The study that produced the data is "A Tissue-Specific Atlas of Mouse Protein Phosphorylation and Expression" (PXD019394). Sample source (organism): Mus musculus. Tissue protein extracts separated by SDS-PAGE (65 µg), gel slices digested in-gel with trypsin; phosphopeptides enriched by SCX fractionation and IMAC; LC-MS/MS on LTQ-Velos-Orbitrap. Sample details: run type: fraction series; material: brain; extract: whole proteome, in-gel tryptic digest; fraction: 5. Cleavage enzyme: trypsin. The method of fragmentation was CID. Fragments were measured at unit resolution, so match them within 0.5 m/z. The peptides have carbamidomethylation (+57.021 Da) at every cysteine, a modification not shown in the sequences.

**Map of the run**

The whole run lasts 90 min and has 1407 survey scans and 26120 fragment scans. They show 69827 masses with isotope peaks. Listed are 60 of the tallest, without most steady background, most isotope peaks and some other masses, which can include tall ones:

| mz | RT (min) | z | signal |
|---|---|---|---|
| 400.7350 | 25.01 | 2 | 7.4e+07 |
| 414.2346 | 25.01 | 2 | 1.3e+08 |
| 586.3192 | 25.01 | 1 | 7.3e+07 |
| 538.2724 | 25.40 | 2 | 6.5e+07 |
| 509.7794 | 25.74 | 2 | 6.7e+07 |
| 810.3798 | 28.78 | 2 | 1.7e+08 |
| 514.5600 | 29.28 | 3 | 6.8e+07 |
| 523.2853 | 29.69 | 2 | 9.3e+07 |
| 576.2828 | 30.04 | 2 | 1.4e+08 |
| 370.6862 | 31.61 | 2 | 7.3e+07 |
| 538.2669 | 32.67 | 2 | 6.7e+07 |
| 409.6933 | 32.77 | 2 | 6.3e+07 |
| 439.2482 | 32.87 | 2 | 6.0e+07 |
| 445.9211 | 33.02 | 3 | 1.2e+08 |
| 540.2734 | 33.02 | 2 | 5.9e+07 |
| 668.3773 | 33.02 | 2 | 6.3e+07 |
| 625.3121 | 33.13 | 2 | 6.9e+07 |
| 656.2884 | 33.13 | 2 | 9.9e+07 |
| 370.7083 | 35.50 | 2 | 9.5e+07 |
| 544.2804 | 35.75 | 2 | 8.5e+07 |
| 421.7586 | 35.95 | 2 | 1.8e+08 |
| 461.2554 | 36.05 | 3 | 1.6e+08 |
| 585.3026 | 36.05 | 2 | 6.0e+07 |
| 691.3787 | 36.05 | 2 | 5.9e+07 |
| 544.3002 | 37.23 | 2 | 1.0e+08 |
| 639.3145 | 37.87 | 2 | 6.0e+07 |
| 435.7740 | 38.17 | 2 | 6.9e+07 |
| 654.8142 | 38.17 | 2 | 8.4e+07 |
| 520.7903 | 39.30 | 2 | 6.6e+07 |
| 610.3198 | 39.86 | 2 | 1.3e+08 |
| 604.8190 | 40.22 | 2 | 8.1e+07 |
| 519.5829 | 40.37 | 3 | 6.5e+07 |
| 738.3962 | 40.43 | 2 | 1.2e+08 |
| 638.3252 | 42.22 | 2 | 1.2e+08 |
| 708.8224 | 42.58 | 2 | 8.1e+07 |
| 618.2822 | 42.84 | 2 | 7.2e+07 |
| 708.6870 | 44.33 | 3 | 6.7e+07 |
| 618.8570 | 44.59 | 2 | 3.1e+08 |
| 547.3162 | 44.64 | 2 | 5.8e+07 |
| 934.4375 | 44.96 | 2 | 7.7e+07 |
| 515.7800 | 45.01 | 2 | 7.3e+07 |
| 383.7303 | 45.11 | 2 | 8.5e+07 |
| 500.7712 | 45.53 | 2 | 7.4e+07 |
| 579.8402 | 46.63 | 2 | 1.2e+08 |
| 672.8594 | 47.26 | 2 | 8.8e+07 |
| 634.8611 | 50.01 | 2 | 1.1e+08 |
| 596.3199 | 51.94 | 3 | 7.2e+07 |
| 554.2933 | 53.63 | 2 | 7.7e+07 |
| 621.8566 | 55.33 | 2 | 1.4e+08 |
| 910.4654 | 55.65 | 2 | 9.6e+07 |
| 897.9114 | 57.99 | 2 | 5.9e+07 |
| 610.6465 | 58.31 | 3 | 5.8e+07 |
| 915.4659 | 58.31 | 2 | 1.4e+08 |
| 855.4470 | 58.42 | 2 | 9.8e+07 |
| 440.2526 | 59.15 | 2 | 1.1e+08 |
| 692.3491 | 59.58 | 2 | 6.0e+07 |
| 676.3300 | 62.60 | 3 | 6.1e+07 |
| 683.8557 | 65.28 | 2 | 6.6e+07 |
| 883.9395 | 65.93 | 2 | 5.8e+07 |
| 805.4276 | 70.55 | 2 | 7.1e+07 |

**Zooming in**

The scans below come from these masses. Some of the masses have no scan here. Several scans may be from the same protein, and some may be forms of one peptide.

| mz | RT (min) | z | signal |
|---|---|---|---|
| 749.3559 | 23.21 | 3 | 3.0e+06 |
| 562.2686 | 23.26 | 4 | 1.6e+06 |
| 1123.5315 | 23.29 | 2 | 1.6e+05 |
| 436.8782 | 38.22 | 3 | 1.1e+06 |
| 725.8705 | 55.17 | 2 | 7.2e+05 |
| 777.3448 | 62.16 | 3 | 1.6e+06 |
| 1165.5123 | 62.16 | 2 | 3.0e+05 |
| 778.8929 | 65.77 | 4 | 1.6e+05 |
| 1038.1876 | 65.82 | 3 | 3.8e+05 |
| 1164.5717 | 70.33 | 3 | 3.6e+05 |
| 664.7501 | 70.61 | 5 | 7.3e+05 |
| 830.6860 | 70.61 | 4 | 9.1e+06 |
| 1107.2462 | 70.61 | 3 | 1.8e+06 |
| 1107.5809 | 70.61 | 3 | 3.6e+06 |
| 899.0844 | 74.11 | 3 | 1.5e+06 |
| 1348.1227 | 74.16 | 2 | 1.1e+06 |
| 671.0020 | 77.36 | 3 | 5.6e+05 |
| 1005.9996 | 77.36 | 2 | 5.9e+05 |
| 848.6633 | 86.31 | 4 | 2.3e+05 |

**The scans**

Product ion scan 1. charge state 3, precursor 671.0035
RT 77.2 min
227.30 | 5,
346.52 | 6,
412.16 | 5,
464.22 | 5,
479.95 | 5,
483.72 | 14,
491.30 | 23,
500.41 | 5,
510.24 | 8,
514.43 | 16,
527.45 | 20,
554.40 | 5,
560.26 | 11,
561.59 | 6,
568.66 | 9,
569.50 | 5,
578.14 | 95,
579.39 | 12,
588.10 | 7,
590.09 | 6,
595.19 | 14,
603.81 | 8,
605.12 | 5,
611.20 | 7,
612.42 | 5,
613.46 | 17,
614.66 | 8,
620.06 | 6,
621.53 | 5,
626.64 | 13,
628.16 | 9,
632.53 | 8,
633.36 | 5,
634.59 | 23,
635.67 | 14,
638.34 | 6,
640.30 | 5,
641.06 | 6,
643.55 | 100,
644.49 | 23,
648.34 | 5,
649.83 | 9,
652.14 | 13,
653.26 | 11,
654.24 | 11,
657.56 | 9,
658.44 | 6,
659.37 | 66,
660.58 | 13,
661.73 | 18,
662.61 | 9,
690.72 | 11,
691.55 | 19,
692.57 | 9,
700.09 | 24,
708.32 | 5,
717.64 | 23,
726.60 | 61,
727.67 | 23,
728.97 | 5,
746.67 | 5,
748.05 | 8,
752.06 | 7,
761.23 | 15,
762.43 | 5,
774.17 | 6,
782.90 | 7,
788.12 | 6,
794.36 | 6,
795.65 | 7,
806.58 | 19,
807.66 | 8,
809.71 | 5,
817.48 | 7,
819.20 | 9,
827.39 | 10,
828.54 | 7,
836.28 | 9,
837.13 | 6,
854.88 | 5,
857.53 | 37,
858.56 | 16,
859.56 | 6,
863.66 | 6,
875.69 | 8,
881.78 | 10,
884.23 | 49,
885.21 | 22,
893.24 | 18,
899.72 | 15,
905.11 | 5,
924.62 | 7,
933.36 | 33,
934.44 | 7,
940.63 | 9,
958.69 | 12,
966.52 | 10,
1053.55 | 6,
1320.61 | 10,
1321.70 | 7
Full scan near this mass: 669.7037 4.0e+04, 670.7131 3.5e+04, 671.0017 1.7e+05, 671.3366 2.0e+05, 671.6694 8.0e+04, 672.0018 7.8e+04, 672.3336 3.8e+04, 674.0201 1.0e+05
Putative IDs:
1. LLLCLLMTSCDLSDQTK [99%]
Fragment assignments: [(227.30, "b2"), (479.95, "b8++"), (483.72, "y8++"), (491.30, "y4"), (500.41, "b4"), (514.43, "b9-H2O++"), (527.45, "y9++"), (560.26, "y5-H2O"), (578.14, "y10++ or y5"), (613.46, "b5"), (614.66, "b5 isotope"), (643.55, "y11++"), (652.14, "b11-H2O++"), (691.55, "y6"), (692.57, "y6 isotope"), (700.09, "y12++"), (717.64, "b12++"), (726.60, "b6"), (727.67, "b6 isotope"), (761.23, "b13++"), (806.58, "y7"), (807.66, "y7 isotope"), (836.28, "y14++"), (857.53, "b7"), (858.56, "b7 isotope"), (884.23, "y15-H2O++"), (893.24, "y15++"), (933.36, "b16++"), (940.63, "b8-H2O or y16-H2O++"), (958.69, "b8"), (966.52, "y8"), (1053.55, "y9"), (1320.61, "b11"), (1321.70, "b11 isotope")]

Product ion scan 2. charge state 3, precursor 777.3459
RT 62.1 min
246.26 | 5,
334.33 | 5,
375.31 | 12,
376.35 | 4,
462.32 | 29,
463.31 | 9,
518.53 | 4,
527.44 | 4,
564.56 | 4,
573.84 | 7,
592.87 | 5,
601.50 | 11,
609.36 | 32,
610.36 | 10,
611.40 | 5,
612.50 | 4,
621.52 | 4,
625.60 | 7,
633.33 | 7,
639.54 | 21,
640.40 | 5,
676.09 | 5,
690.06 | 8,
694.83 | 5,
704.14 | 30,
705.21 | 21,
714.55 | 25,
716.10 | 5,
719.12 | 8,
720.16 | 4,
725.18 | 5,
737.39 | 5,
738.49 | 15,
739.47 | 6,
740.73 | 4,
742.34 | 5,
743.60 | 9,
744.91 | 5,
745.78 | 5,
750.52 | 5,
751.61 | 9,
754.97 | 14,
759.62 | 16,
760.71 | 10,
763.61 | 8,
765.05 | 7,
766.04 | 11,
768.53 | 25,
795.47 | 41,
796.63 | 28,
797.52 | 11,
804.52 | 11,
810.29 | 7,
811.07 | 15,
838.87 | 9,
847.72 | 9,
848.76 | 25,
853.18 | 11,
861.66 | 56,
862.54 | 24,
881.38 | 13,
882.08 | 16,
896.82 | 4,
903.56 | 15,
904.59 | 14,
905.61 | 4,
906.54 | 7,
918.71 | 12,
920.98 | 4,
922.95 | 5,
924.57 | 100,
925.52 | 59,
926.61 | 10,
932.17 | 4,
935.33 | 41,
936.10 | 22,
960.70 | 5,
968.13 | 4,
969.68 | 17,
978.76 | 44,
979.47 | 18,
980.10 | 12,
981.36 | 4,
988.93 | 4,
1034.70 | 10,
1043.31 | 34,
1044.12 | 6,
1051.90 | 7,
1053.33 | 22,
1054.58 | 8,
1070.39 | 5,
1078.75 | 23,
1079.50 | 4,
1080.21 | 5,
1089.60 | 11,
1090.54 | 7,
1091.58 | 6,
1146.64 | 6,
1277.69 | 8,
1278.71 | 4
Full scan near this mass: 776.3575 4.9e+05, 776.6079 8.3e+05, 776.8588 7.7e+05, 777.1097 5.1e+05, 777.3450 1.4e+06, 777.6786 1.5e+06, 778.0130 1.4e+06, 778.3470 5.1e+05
Putative IDs:
1. AFVHWYVGEGMEEGEFSEAR [99%]
Fragment assignments: [(246.26, "y2"), (375.31, "y3"), (376.35, "y3 isotope"), (462.32, "y4"), (463.31, "y4 isotope"), (573.84, "b10++"), (592.87, "y10++"), (609.36, "y5"), (610.36, "y5 isotope"), (621.52, "y11++"), (639.54, "b11++"), (704.14, "b12++"), (714.55, "y13++"), (738.49, "y6"), (739.47, "y6 isotope"), (754.97, "y14-H2O++"), (759.62, "b13-H2O++"), (768.53, "b13++"), (795.47, "y7"), (804.52, "b6"), (861.66, "b15++"), (903.56, "b7"), (906.54, "y8-H2O"), (924.57, "y8"), (925.52, "y8 isotope"), (935.33, "b16++"), (960.70, "b8"), (969.68, "b17-H2O++"), (978.76, "b17++"), (1043.31, "b18++"), (1078.75, "b19++"), (1089.60, "b9"), (1090.54, "b9 isotope"), (1146.64, "b10"), (1277.69, "b11"), (1278.71, "b11 isotope")]

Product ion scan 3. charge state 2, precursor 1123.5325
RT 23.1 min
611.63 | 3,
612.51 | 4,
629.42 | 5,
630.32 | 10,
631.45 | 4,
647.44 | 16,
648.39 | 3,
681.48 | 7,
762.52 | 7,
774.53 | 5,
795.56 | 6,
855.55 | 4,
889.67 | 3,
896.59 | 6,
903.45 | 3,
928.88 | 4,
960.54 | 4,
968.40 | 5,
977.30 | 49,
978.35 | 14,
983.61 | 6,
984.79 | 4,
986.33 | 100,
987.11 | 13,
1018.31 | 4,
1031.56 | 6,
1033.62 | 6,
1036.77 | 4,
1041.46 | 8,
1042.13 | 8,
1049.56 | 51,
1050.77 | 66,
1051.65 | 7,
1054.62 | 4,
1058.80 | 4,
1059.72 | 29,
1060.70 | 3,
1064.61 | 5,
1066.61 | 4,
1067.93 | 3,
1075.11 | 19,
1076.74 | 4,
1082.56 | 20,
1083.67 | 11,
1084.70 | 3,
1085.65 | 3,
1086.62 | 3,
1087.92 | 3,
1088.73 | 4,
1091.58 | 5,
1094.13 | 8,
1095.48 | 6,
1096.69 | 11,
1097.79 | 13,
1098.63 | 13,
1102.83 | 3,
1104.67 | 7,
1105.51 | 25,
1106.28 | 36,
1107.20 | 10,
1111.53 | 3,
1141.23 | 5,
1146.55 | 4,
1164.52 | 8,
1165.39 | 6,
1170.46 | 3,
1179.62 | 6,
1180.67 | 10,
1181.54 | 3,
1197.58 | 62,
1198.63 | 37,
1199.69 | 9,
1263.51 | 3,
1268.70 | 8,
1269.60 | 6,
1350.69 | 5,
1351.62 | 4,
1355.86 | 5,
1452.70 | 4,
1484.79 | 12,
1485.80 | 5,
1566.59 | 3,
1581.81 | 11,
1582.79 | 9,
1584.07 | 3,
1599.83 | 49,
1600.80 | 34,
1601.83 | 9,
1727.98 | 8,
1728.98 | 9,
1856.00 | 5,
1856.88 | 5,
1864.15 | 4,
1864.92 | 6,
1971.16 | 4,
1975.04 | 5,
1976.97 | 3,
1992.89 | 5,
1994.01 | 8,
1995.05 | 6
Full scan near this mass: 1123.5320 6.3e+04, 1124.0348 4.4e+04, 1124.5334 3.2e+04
Putative IDs:
1. RPEAVQNTSVDASEDQKDEK [99%]
Fragment assignments: [(629.42, "y5-H2O"), (630.32, "y5-NH3"), (631.45, "y5-NH3 isotope"), (647.44, "y5"), (648.39, "y5 isotope"), (681.48, "b6"), (762.52, "y6"), (795.56, "b7"), (896.59, "b8"), (960.54, "y8-H2O"), (983.61, "b9"), (984.79, "b9 isotope"), (986.33, "b18++"), (1031.56, "y9-H2O"), (1049.56, "y9"), (1050.77, "b19++"), (1054.62, "a10"), (1064.61, "b10-H2O"), (1082.56, "b10"), (1083.67, "b10 isotope"), (1146.55, "y10-H2O"), (1164.52, "y10"), (1165.39, "y10 isotope"), (1179.62, "b11-H2O"), (1180.67, "b11-NH3"), (1181.54, "b11-NH3 isotope"), (1197.58, "b11"), (1198.63, "b11 isotope"), (1268.70, "b12"), (1269.60, "b12 isotope"), (1350.69, "y12"), (1351.62, "y12 isotope"), (1355.86, "b13"), (1484.79, "b14"), (1485.80, "b14 isotope"), (1581.81, "b15-H2O"), (1599.83, "b15"), (1600.80, "b15 isotope"), (1727.98, "b16"), (1728.98, "b16 isotope"), (1856.00, "b17"), (1856.88, "b17 isotope"), (1975.04, "y18-H2O"), (1992.89, "y18"), (1994.01, "y18 isotope")]

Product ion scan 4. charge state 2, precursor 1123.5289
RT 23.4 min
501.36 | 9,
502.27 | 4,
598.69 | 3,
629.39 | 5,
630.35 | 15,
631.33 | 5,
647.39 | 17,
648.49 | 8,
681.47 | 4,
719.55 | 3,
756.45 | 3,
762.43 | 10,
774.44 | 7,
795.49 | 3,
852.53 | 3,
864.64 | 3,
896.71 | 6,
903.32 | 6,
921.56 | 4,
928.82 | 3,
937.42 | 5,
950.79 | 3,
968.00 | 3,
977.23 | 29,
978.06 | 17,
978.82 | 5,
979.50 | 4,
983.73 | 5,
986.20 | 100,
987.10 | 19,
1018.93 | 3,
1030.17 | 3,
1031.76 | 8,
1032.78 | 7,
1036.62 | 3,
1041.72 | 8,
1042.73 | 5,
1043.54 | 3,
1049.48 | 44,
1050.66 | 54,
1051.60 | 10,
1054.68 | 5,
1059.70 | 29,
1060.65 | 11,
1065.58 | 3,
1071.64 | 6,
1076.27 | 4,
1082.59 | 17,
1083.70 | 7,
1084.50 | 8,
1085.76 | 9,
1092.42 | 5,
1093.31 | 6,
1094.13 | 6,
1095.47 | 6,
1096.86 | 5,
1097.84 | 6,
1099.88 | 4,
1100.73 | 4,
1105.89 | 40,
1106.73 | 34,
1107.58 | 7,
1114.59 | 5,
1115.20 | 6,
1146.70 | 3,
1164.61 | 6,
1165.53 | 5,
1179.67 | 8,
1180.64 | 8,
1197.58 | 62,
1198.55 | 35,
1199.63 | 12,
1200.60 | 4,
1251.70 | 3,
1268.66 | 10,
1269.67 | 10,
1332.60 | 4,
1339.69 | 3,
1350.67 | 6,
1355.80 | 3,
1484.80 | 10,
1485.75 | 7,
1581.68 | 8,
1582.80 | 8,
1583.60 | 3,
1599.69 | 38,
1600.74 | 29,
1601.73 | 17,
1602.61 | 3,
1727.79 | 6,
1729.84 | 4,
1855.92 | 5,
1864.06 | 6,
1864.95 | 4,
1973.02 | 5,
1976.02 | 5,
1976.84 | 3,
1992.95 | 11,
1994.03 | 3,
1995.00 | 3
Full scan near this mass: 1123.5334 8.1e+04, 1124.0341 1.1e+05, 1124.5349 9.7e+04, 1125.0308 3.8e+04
The same precursor as scan 3 and at about the same time. Recurring here: that scan's b18++, b19++, y5, y6, y9, y10, y12 and y18.
Putative IDs:
1. RPEAVQNTSVDASEDQKDEK [99%]
Fragment assignments: [(501.36, "y4-H2O"), (629.39, "y5-H2O"), (630.35, "y5-NH3"), (631.33, "y5-NH3 isotope"), (647.39, "y5"), (648.49, "y5 isotope"), (681.47, "b6"), (762.43, "y6"), (795.49, "b7"), (986.20, "b18++"), (1049.48, "y9"), (1050.66, "b19++"), (1065.58, "b10-NH3"), (1082.59, "b10"), (1083.70, "b10 isotope"), (1114.59, "prec-H2O++"), (1164.61, "y10"), (1165.53, "y10 isotope"), (1179.67, "b11-H2O"), (1180.64, "b11-NH3"), (1197.58, "b11"), (1198.55, "b11 isotope"), (1251.70, "b12-NH3"), (1268.66, "b12"), (1332.60, "y12-H2O"), (1350.67, "y12"), (1355.80, "b13"), (1484.80, "b14"), (1485.75, "b14 isotope"), (1581.68, "b15-H2O"), (1599.69, "b15"), (1600.74, "b15 isotope"), (1727.79, "b16"), (1855.92, "b17"), (1992.95, "y18"), (1994.03, "y18 isotope")]

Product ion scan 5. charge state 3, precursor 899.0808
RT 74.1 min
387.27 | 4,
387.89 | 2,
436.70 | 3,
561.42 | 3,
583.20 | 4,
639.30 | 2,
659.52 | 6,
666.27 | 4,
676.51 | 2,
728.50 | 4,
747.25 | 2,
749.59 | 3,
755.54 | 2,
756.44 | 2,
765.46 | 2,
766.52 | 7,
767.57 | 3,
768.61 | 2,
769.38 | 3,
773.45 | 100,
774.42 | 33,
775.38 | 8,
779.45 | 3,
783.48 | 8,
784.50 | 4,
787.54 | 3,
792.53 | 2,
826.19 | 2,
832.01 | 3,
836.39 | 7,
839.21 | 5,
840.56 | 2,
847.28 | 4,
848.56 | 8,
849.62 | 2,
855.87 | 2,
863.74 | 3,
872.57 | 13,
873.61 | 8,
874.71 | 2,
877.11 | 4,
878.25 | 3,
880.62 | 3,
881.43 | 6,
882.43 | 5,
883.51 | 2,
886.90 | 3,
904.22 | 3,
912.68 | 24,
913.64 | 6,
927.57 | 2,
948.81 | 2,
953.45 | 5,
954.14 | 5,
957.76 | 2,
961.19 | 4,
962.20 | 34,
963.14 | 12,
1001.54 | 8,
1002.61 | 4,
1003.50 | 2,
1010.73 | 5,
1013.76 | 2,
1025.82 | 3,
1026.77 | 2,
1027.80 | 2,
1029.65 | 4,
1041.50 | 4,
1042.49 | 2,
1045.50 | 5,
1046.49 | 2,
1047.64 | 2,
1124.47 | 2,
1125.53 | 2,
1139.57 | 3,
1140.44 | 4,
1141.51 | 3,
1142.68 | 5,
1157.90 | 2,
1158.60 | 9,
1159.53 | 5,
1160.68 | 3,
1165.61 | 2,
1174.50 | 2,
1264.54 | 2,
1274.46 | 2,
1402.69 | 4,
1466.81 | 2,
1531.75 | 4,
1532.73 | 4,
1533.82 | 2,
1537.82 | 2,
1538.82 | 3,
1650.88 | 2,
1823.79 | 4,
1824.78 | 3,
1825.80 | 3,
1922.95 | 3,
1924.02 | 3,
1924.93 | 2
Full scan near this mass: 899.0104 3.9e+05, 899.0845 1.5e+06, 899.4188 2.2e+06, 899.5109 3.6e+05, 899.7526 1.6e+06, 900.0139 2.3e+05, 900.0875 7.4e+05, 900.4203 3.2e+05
Putative IDs:
1. GLPSNNSLDFLDEEYEVPDLDGTR [99%]
Fragment assignments: [(387.27, "y7++"), (561.42, "y5"), (765.46, "b8-H2O"), (769.38, "y13++"), (773.45, "y7"), (774.42, "y7 isotope"), (783.48, "b8"), (784.50, "b8 isotope"), (872.57, "y8"), (873.61, "y8 isotope"), (881.43, "b9-NH3"), (912.68, "b16++"), (962.20, "b17++"), (1001.54, "y9"), (1002.61, "y9 isotope"), (1045.50, "b10"), (1046.49, "b10 isotope"), (1158.60, "b11"), (1159.53, "b11 isotope"), (1402.69, "b13"), (1531.75, "b14"), (1532.73, "b14 isotope"), (1537.82, "y13"), (1650.88, "y14"), (1823.79, "b16"), (1824.78, "b16 isotope"), (1922.95, "b17"), (1924.02, "b17 isotope")]

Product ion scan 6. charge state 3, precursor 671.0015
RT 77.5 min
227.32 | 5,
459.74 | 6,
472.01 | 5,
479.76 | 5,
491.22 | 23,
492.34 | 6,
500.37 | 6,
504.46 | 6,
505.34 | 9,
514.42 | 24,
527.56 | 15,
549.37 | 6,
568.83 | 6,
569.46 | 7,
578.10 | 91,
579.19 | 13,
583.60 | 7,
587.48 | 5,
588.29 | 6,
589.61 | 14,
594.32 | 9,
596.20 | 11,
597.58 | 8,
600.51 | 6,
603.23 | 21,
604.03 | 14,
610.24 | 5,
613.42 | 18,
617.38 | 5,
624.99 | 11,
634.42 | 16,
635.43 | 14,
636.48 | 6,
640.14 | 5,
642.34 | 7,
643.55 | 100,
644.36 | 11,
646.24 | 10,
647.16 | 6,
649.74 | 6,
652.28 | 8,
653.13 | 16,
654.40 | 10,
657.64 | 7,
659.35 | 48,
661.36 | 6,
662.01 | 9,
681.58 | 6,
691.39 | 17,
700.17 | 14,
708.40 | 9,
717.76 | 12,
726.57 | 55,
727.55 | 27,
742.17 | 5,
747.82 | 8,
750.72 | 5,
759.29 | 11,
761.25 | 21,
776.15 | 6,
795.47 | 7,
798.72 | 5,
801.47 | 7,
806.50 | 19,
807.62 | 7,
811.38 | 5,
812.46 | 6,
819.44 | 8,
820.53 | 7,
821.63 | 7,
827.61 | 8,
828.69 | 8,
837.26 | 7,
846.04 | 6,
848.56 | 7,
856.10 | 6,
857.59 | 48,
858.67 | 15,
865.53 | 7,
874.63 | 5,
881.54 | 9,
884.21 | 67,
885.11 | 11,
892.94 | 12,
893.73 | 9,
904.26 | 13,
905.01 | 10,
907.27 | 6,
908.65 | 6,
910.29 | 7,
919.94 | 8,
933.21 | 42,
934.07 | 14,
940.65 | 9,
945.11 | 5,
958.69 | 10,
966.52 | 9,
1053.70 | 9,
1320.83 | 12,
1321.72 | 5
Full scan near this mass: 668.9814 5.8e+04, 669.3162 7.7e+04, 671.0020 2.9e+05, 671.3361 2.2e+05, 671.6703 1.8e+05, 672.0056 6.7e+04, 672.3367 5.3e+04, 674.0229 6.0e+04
Same precursor as scan 1 and at about the same time. The peaks in common include scan 1's y4, y6, y7, y8, y9++, y11++, y12++ and y15++.
Putative IDs:
1. LLLCLLMTSCDLSDQTK [99%]
Fragment assignments: [(227.32, "b2"), (491.22, "y4"), (492.34, "y4 isotope"), (500.37, "b4"), (514.42, "b9-H2O++"), (527.56, "y9++"), (578.10, "y10++ or y5"), (594.32, "b10-H2O++"), (603.23, "b10++"), (613.42, "b5"), (634.42, "y11-H2O++"), (643.55, "y11++"), (691.39, "y6"), (700.17, "y12++"), (708.40, "b6-H2O or b12-H2O++"), (717.76, "b12++"), (726.57, "b6"), (727.55, "b6 isotope"), (761.25, "b13++"), (806.50, "y7"), (807.62, "y7 isotope"), (827.61, "y14-H2O++"), (857.59, "b7"), (858.67, "b7 isotope"), (884.21, "y15-H2O++"), (892.94, "y15++"), (933.21, "b16++"), (940.65, "y16-H2O++ or b8-H2O"), (958.69, "b8"), (966.52, "y8"), (1320.83, "b11"), (1321.72, "b11 isotope")]

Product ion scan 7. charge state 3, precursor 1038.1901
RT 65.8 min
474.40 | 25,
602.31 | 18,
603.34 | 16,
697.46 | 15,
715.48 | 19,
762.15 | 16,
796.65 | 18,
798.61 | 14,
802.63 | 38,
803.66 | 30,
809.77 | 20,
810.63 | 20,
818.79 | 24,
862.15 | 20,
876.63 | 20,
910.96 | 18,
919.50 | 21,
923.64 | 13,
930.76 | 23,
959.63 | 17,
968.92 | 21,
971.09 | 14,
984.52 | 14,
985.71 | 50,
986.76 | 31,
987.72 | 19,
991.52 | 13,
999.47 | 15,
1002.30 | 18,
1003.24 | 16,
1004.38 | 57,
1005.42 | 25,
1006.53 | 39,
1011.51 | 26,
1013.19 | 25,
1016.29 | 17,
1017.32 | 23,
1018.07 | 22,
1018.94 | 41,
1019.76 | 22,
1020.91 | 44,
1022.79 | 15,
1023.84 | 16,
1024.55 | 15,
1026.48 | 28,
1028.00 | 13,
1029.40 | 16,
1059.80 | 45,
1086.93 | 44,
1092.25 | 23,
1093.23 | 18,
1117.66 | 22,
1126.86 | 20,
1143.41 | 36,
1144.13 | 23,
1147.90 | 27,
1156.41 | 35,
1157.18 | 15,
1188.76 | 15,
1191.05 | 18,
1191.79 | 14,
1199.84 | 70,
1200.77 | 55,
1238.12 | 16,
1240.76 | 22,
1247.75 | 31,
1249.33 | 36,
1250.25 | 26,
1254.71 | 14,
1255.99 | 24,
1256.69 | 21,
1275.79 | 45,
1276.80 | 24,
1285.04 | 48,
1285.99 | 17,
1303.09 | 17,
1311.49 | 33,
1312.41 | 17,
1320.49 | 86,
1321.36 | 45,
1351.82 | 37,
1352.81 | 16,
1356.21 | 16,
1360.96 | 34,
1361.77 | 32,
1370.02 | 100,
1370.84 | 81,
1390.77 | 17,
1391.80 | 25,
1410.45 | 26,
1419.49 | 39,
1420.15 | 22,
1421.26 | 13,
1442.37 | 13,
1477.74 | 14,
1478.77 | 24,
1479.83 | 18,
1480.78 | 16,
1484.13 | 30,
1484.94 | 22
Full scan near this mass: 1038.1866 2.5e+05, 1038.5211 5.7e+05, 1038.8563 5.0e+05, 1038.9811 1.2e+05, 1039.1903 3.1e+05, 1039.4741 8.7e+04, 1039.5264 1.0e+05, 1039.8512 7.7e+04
Putative IDs:
1. ETGSVAAVILVHCGQLSDSEEQSLQVVEK [99%]
Fragment assignments: [(474.40, "y4 or b5"), (602.31, "y5"), (697.46, "b8-H2O or y6-H2O"), (715.48, "y6 or b8"), (762.15, "b15++"), (802.63, "y7"), (818.79, "b16++"), (862.15, "b17++"), (919.50, "b18++"), (923.64, "b10-H2O"), (930.76, "y8"), (968.92, "y17++"), (1022.79, "b11-H2O"), (1059.80, "y9"), (1086.93, "y19++"), (1092.25, "b21++"), (1143.41, "y20++"), (1156.41, "b22++"), (1188.76, "y10"), (1199.84, "y21++ or b23++"), (1249.33, "y22++"), (1275.79, "y11"), (1276.80, "y11 isotope"), (1285.04, "y23++"), (1320.49, "y24++ or b25++"), (1370.02, "y25++ or b26++"), (1390.77, "y12"), (1419.49, "b27++"), (1477.74, "y13"), (1484.13, "b28++")]

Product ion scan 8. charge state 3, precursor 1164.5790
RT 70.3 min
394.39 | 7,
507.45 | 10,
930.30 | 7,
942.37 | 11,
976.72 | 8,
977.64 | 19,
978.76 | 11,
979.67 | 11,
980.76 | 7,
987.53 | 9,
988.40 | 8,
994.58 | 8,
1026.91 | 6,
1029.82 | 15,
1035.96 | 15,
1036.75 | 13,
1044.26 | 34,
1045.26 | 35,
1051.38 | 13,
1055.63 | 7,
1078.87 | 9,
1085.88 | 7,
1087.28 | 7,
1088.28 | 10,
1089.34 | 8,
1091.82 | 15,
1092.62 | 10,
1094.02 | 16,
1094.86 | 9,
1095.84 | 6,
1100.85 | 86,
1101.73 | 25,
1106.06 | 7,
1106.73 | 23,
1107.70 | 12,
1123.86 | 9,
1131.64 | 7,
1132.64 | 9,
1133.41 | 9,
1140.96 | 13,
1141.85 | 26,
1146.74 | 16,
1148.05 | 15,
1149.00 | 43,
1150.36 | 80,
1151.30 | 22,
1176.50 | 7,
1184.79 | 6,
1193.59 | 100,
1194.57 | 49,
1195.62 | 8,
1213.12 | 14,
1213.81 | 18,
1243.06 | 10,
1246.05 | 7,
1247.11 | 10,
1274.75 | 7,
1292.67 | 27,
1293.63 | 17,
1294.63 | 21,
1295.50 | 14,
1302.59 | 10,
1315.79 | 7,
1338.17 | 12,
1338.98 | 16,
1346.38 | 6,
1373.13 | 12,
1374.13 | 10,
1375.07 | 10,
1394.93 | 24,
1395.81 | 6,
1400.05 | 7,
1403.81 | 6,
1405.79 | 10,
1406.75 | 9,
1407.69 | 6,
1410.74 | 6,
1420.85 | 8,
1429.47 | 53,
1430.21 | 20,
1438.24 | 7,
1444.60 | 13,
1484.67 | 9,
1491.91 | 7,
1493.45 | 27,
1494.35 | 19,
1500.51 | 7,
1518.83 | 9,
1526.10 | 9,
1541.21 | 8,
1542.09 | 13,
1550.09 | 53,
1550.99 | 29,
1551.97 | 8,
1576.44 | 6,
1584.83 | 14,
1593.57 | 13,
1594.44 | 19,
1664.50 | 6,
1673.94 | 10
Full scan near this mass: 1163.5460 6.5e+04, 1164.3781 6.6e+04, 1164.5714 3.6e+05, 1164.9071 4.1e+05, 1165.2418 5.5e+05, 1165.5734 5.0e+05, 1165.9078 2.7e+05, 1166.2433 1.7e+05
Putative IDs:
1. VLQYLQQETQATHCCLLLVSEDNLQLSCK [90%]
Fragment assignments: [(394.39, "y3"), (507.45, "y4"), (976.72, "y16++"), (977.64, "y8"), (978.76, "y8 isotope"), (987.53, "b16++"), (1044.26, "b17++"), (1045.26, "y17++"), (1051.38, "y26+++"), (1091.82, "b18-H2O++"), (1100.85, "b18++"), (1106.73, "y9"), (1107.70, "y9 isotope"), (1150.36, "b19++"), (1184.79, "b20-H2O++"), (1193.59, "y10"), (1194.57, "y10 isotope"), (1246.05, "y21++"), (1292.67, "y11"), (1293.63, "y11 isotope"), (1302.59, "b11"), (1315.79, "b22++"), (1373.13, "b23++"), (1403.81, "b12"), (1405.79, "y12"), (1406.75, "y12 isotope"), (1429.47, "b24++"), (1438.24, "y24++"), (1493.45, "b25++"), (1518.83, "y13"), (1550.09, "b26++"), (1576.44, "y26++"), (1593.57, "b27++"), (1664.50, "b28-H2O++")]

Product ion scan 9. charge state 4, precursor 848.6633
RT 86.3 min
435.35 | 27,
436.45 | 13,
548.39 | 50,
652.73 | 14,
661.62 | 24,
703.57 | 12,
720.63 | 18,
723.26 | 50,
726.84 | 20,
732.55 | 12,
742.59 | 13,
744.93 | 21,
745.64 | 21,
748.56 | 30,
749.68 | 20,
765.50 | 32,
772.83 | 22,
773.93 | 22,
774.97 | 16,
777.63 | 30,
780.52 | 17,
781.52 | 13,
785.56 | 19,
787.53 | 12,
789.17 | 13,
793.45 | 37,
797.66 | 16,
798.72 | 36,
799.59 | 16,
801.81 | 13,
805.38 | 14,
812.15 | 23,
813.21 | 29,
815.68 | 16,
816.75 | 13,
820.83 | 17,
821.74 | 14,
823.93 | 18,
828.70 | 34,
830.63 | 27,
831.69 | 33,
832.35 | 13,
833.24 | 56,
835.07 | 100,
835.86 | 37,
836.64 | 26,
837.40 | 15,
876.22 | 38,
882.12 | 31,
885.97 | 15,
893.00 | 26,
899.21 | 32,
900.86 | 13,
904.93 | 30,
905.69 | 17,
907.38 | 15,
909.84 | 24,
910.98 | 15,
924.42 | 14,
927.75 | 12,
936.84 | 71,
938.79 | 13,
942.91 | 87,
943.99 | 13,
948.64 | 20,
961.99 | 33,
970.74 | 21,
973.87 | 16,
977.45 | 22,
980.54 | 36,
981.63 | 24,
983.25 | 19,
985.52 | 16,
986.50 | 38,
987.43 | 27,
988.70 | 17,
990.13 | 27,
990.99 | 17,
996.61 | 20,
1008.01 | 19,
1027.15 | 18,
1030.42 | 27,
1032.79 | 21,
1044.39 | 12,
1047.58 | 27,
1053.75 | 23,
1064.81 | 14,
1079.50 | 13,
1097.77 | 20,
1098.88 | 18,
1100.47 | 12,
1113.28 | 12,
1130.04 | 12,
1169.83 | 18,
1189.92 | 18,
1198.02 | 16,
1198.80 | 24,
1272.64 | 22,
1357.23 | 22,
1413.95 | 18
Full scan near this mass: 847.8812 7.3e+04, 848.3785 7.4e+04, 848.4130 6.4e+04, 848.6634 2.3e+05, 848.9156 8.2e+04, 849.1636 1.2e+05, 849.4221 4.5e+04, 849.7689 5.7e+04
Putative IDs:
1. LADQCTGLQGFLVFHSFGGGTGSGFTSLLMER at M+1 [50%]
Fragment assignments: [(435.35, "y3"), (548.39, "y4"), (661.62, "y5"), (748.56, "y6"), (990.13, "b18++"), (996.61, "y8"), (1044.39, "y20++ or b10"), (1053.75, "y9"), (1097.77, "b21++"), (1169.83, "b23++")]

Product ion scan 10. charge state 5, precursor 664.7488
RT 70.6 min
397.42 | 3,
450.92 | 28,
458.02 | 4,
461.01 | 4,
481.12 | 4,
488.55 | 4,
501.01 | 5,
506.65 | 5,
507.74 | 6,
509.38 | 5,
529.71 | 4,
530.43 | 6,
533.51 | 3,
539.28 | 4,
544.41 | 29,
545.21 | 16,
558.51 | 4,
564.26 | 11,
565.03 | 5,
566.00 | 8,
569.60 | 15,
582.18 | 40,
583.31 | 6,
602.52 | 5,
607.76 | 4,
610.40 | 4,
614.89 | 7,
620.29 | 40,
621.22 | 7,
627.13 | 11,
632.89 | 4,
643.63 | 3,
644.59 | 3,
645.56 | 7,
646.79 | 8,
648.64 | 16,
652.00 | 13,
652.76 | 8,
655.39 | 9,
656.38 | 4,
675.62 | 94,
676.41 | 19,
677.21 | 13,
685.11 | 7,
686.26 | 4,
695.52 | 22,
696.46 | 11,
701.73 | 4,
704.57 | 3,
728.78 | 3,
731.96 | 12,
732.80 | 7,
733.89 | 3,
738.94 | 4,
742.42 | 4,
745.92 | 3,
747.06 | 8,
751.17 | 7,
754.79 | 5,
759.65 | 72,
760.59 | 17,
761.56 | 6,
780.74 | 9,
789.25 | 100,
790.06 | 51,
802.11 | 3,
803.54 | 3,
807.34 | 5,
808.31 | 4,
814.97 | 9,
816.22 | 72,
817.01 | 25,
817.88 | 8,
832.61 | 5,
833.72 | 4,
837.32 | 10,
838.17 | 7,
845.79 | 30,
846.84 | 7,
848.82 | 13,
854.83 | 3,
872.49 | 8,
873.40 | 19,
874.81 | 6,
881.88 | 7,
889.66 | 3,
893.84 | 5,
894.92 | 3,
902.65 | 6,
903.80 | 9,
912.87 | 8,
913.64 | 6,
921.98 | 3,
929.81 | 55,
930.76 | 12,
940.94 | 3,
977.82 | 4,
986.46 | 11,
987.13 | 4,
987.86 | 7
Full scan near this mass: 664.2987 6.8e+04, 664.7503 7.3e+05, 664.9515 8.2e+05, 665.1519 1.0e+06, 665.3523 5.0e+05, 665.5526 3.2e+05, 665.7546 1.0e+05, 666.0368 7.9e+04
Putative IDs:
1. IPADQGIAGHVATTGQILNIPDAYAHPLFYR [98%]
Fragment assignments: [(397.42, "b4"), (569.60, "y9++"), (582.18, "b6"), (583.31, "b6 isotope"), (627.13, "y10++"), (675.62, "y11++"), (695.52, "y5 or b7"), (731.96, "y12++"), (759.65, "b16++"), (789.25, "y13++"), (816.22, "b17++"), (832.61, "y6"), (845.79, "y14++"), (903.80, "y7"), (929.81, "b19++")]

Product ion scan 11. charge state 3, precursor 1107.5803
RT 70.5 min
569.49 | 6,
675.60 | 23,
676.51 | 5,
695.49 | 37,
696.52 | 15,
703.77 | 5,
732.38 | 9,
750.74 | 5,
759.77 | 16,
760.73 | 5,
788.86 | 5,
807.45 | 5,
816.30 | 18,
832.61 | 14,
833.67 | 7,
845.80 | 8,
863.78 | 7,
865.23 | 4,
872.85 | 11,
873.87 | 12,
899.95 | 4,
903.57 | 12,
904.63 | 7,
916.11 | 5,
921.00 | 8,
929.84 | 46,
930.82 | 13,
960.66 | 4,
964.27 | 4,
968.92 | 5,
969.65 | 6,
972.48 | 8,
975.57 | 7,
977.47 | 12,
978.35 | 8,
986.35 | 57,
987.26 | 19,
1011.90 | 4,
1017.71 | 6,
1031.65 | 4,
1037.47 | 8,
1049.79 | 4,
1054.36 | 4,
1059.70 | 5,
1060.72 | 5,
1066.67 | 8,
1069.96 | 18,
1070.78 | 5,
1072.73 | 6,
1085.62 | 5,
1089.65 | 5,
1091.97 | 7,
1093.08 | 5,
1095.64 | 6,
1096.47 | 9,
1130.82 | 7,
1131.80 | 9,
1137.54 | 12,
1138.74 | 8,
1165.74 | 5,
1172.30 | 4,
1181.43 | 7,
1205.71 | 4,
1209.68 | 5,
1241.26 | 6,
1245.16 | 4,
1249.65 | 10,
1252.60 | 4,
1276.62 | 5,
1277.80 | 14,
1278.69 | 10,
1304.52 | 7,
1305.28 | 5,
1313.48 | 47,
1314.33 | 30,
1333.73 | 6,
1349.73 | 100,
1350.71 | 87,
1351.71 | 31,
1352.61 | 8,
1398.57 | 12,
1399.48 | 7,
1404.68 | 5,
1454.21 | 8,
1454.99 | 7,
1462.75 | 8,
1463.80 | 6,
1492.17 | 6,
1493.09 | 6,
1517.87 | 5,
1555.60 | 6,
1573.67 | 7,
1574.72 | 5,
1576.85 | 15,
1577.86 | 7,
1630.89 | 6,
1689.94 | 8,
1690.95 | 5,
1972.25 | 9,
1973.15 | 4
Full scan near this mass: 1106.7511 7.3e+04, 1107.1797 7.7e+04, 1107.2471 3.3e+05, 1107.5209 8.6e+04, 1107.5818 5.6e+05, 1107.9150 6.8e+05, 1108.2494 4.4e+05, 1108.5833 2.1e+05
Against scan 10, the neutral mass is about 1.01 Da heavier. Shared peaks include scan 10's b16++, b17++, b19++, y6, y7, y9++, y11++ and y14++.
Putative IDs:
1. IPADQ[Deamidated]GIAGHVATTGQILNIPDAYAHPLFYR [55%]
2. IPADQGIAGHVATTGQ[Deamidated]ILNIPDAYAHPLFYR [15%]
3. IPADQGIAGHVATTGQILNIPDAYAHPLFYR at M+1 [5%]
Fragment assignments, taking the likeliest candidate: [(569.49, "y9++"), (675.60, "y11++"), (695.49, "y5"), (759.77, "b16++"), (816.30, "b17++"), (832.61, "y6"), (833.67, "y6 isotope"), (845.80, "y14++"), (872.85, "b18++"), (903.57, "y7"), (904.63, "y7 isotope"), (929.84, "b19++"), (986.35, "b20++ or y17-NH3++"), (1060.72, "b11"), (1066.67, "y8"), (1069.96, "y30+++"), (1095.64, "y19++"), (1137.54, "y9"), (1138.74, "y9 isotope"), (1209.68, "b24++"), (1245.16, "b25++"), (1252.60, "y10"), (1277.80, "y23++"), (1313.48, "y24++"), (1333.73, "b14"), (1349.73, "y11"), (1350.71, "y11 isotope"), (1398.57, "y26++"), (1462.75, "y12 or y27++"), (1576.85, "y13"), (1577.86, "y13 isotope"), (1689.94, "y14"), (1690.95, "y14 isotope"), (1972.25, "b20"), (1973.15, "b20 isotope")]

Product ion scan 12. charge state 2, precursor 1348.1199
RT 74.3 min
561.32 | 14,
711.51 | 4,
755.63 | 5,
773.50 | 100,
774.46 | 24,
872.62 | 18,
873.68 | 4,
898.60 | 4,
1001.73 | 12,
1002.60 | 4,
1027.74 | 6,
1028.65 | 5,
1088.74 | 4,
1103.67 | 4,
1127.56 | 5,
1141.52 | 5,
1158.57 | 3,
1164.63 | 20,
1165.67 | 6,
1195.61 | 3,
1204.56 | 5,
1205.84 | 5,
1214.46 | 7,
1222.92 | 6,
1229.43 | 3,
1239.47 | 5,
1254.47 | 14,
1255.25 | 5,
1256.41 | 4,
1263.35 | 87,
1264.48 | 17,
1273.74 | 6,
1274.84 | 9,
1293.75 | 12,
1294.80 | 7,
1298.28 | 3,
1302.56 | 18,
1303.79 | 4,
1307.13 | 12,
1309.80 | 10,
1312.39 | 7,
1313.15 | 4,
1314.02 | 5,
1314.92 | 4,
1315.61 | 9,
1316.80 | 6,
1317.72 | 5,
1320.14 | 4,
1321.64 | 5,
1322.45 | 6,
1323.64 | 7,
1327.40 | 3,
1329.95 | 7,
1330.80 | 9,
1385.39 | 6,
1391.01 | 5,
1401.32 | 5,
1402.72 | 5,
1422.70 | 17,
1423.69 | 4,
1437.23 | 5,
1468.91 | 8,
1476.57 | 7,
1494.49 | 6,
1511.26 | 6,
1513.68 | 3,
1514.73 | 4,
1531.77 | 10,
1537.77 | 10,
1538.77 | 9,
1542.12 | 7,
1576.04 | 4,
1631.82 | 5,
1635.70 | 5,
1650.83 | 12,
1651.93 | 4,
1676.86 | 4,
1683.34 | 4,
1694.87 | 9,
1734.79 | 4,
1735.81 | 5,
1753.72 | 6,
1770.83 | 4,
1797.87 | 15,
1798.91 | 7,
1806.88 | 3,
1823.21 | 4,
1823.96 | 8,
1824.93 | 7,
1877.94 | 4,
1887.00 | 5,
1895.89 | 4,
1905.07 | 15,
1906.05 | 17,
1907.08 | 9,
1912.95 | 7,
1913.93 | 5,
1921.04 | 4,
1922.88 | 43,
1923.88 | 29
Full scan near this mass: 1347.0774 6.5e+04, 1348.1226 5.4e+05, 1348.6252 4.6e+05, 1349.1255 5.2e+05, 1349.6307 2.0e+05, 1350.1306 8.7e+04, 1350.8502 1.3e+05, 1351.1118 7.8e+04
Same neutral mass as scan 5, in a different charge state and at about the same time. The peaks in common include that scan's b16, b17, y5, y7, y8, y9, y13 and y14.
Putative IDs:
1. GLPSNNSLDFLDEEYEVPDLDGTR [99%]
Fragment assignments: [(561.32, "y5"), (773.50, "y7"), (774.46, "y7 isotope"), (872.62, "y8"), (873.68, "y8 isotope"), (898.60, "b9"), (1001.73, "y9"), (1002.60, "y9 isotope"), (1158.57, "b11"), (1164.63, "y10"), (1165.67, "y10 isotope"), (1263.35, "y22++"), (1273.74, "b12"), (1293.75, "y11"), (1294.80, "y11 isotope"), (1402.72, "b13"), (1422.70, "y12"), (1423.69, "y12 isotope"), (1513.68, "b14-H2O"), (1514.73, "b14-NH3"), (1531.77, "b14"), (1537.77, "y13"), (1538.77, "y13 isotope"), (1650.83, "y14"), (1651.93, "y14 isotope"), (1676.86, "b15-H2O"), (1694.87, "b15"), (1797.87, "y15"), (1798.91, "y15 isotope"), (1806.88, "b16-NH3"), (1823.96, "b16"), (1824.93, "b16 isotope"), (1895.89, "y16-NH3"), (1905.07, "b17-H2O"), (1906.05, "b17-H2O isotope"), (1912.95, "y16"), (1913.93, "y16 isotope"), (1922.88, "b17"), (1923.88, "b17 isotope")]

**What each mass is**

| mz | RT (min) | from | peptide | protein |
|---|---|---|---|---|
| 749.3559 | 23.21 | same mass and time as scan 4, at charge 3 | RPEAVQNTSVDASEDQKDEK | Pde2a |
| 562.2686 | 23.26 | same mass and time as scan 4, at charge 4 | RPEAVQNTSVDASEDQKDEK | Pde2a |
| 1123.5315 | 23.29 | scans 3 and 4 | RPEAVQNTSVDASEDQKDEK | Pde2a |
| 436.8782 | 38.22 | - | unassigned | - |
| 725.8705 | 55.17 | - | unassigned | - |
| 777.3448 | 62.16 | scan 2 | AFVHWYVGEGMEEGEFSEAR | Tuba1a (or a close relative) |
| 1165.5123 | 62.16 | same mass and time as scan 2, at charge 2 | AFVHWYVGEGMEEGEFSEAR | Tuba1a (or a close relative) |
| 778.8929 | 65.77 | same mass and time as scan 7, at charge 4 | ETGSVAAVILVHCGQLSDSEEQSLQVVEK | Pde2a |
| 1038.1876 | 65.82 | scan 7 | ETGSVAAVILVHCGQLSDSEEQSLQVVEK | Pde2a |
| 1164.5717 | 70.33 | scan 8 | VLQYLQQETQATHCCLLLVSEDNLQLSCK | Pde2a |
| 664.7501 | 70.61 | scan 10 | IPADQGIAGHVATTGQILNIPDAYAHPLFYR | Pde2a |
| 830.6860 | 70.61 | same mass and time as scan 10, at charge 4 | IPADQGIAGHVATTGQILNIPDAYAHPLFYR | Pde2a |
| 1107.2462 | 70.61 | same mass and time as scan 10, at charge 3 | IPADQGIAGHVATTGQILNIPDAYAHPLFYR | Pde2a |
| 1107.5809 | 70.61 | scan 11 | IPADQ[Deamidated]GIAGHVATTGQILNIPDAYAHPLFYR (uncertain) | Pde2a, if the peptide is right |
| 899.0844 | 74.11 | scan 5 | GLPSNNSLDFLDEEYEVPDLDGTR | Pde2a |
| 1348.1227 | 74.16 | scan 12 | GLPSNNSLDFLDEEYEVPDLDGTR | Pde2a |
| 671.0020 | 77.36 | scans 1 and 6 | LLLCLLMTSCDLSDQTK | Pde2a |
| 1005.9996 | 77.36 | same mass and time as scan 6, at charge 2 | LLLCLLMTSCDLSDQTK | Pde2a |
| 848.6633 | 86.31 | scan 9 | LADQCTGLQGFLVFHSFGGGTGSGFTSLLMER at M+1 (uncertain) | Tuba1a (or a close relative), if the peptide is right |

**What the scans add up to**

- Scans 1, 3, 4, 5, 6, 7, 8, 10 and 12: 6 peptides of cGMP-dependent 3',5'-cyclic phosphodiesterase (Pde2a, Q922S4). These scans cover residues 152-180, 196-215, 243-271, 458-488, 797-813 and 905-928 of its 939 residues. Scan 11 may belong here too.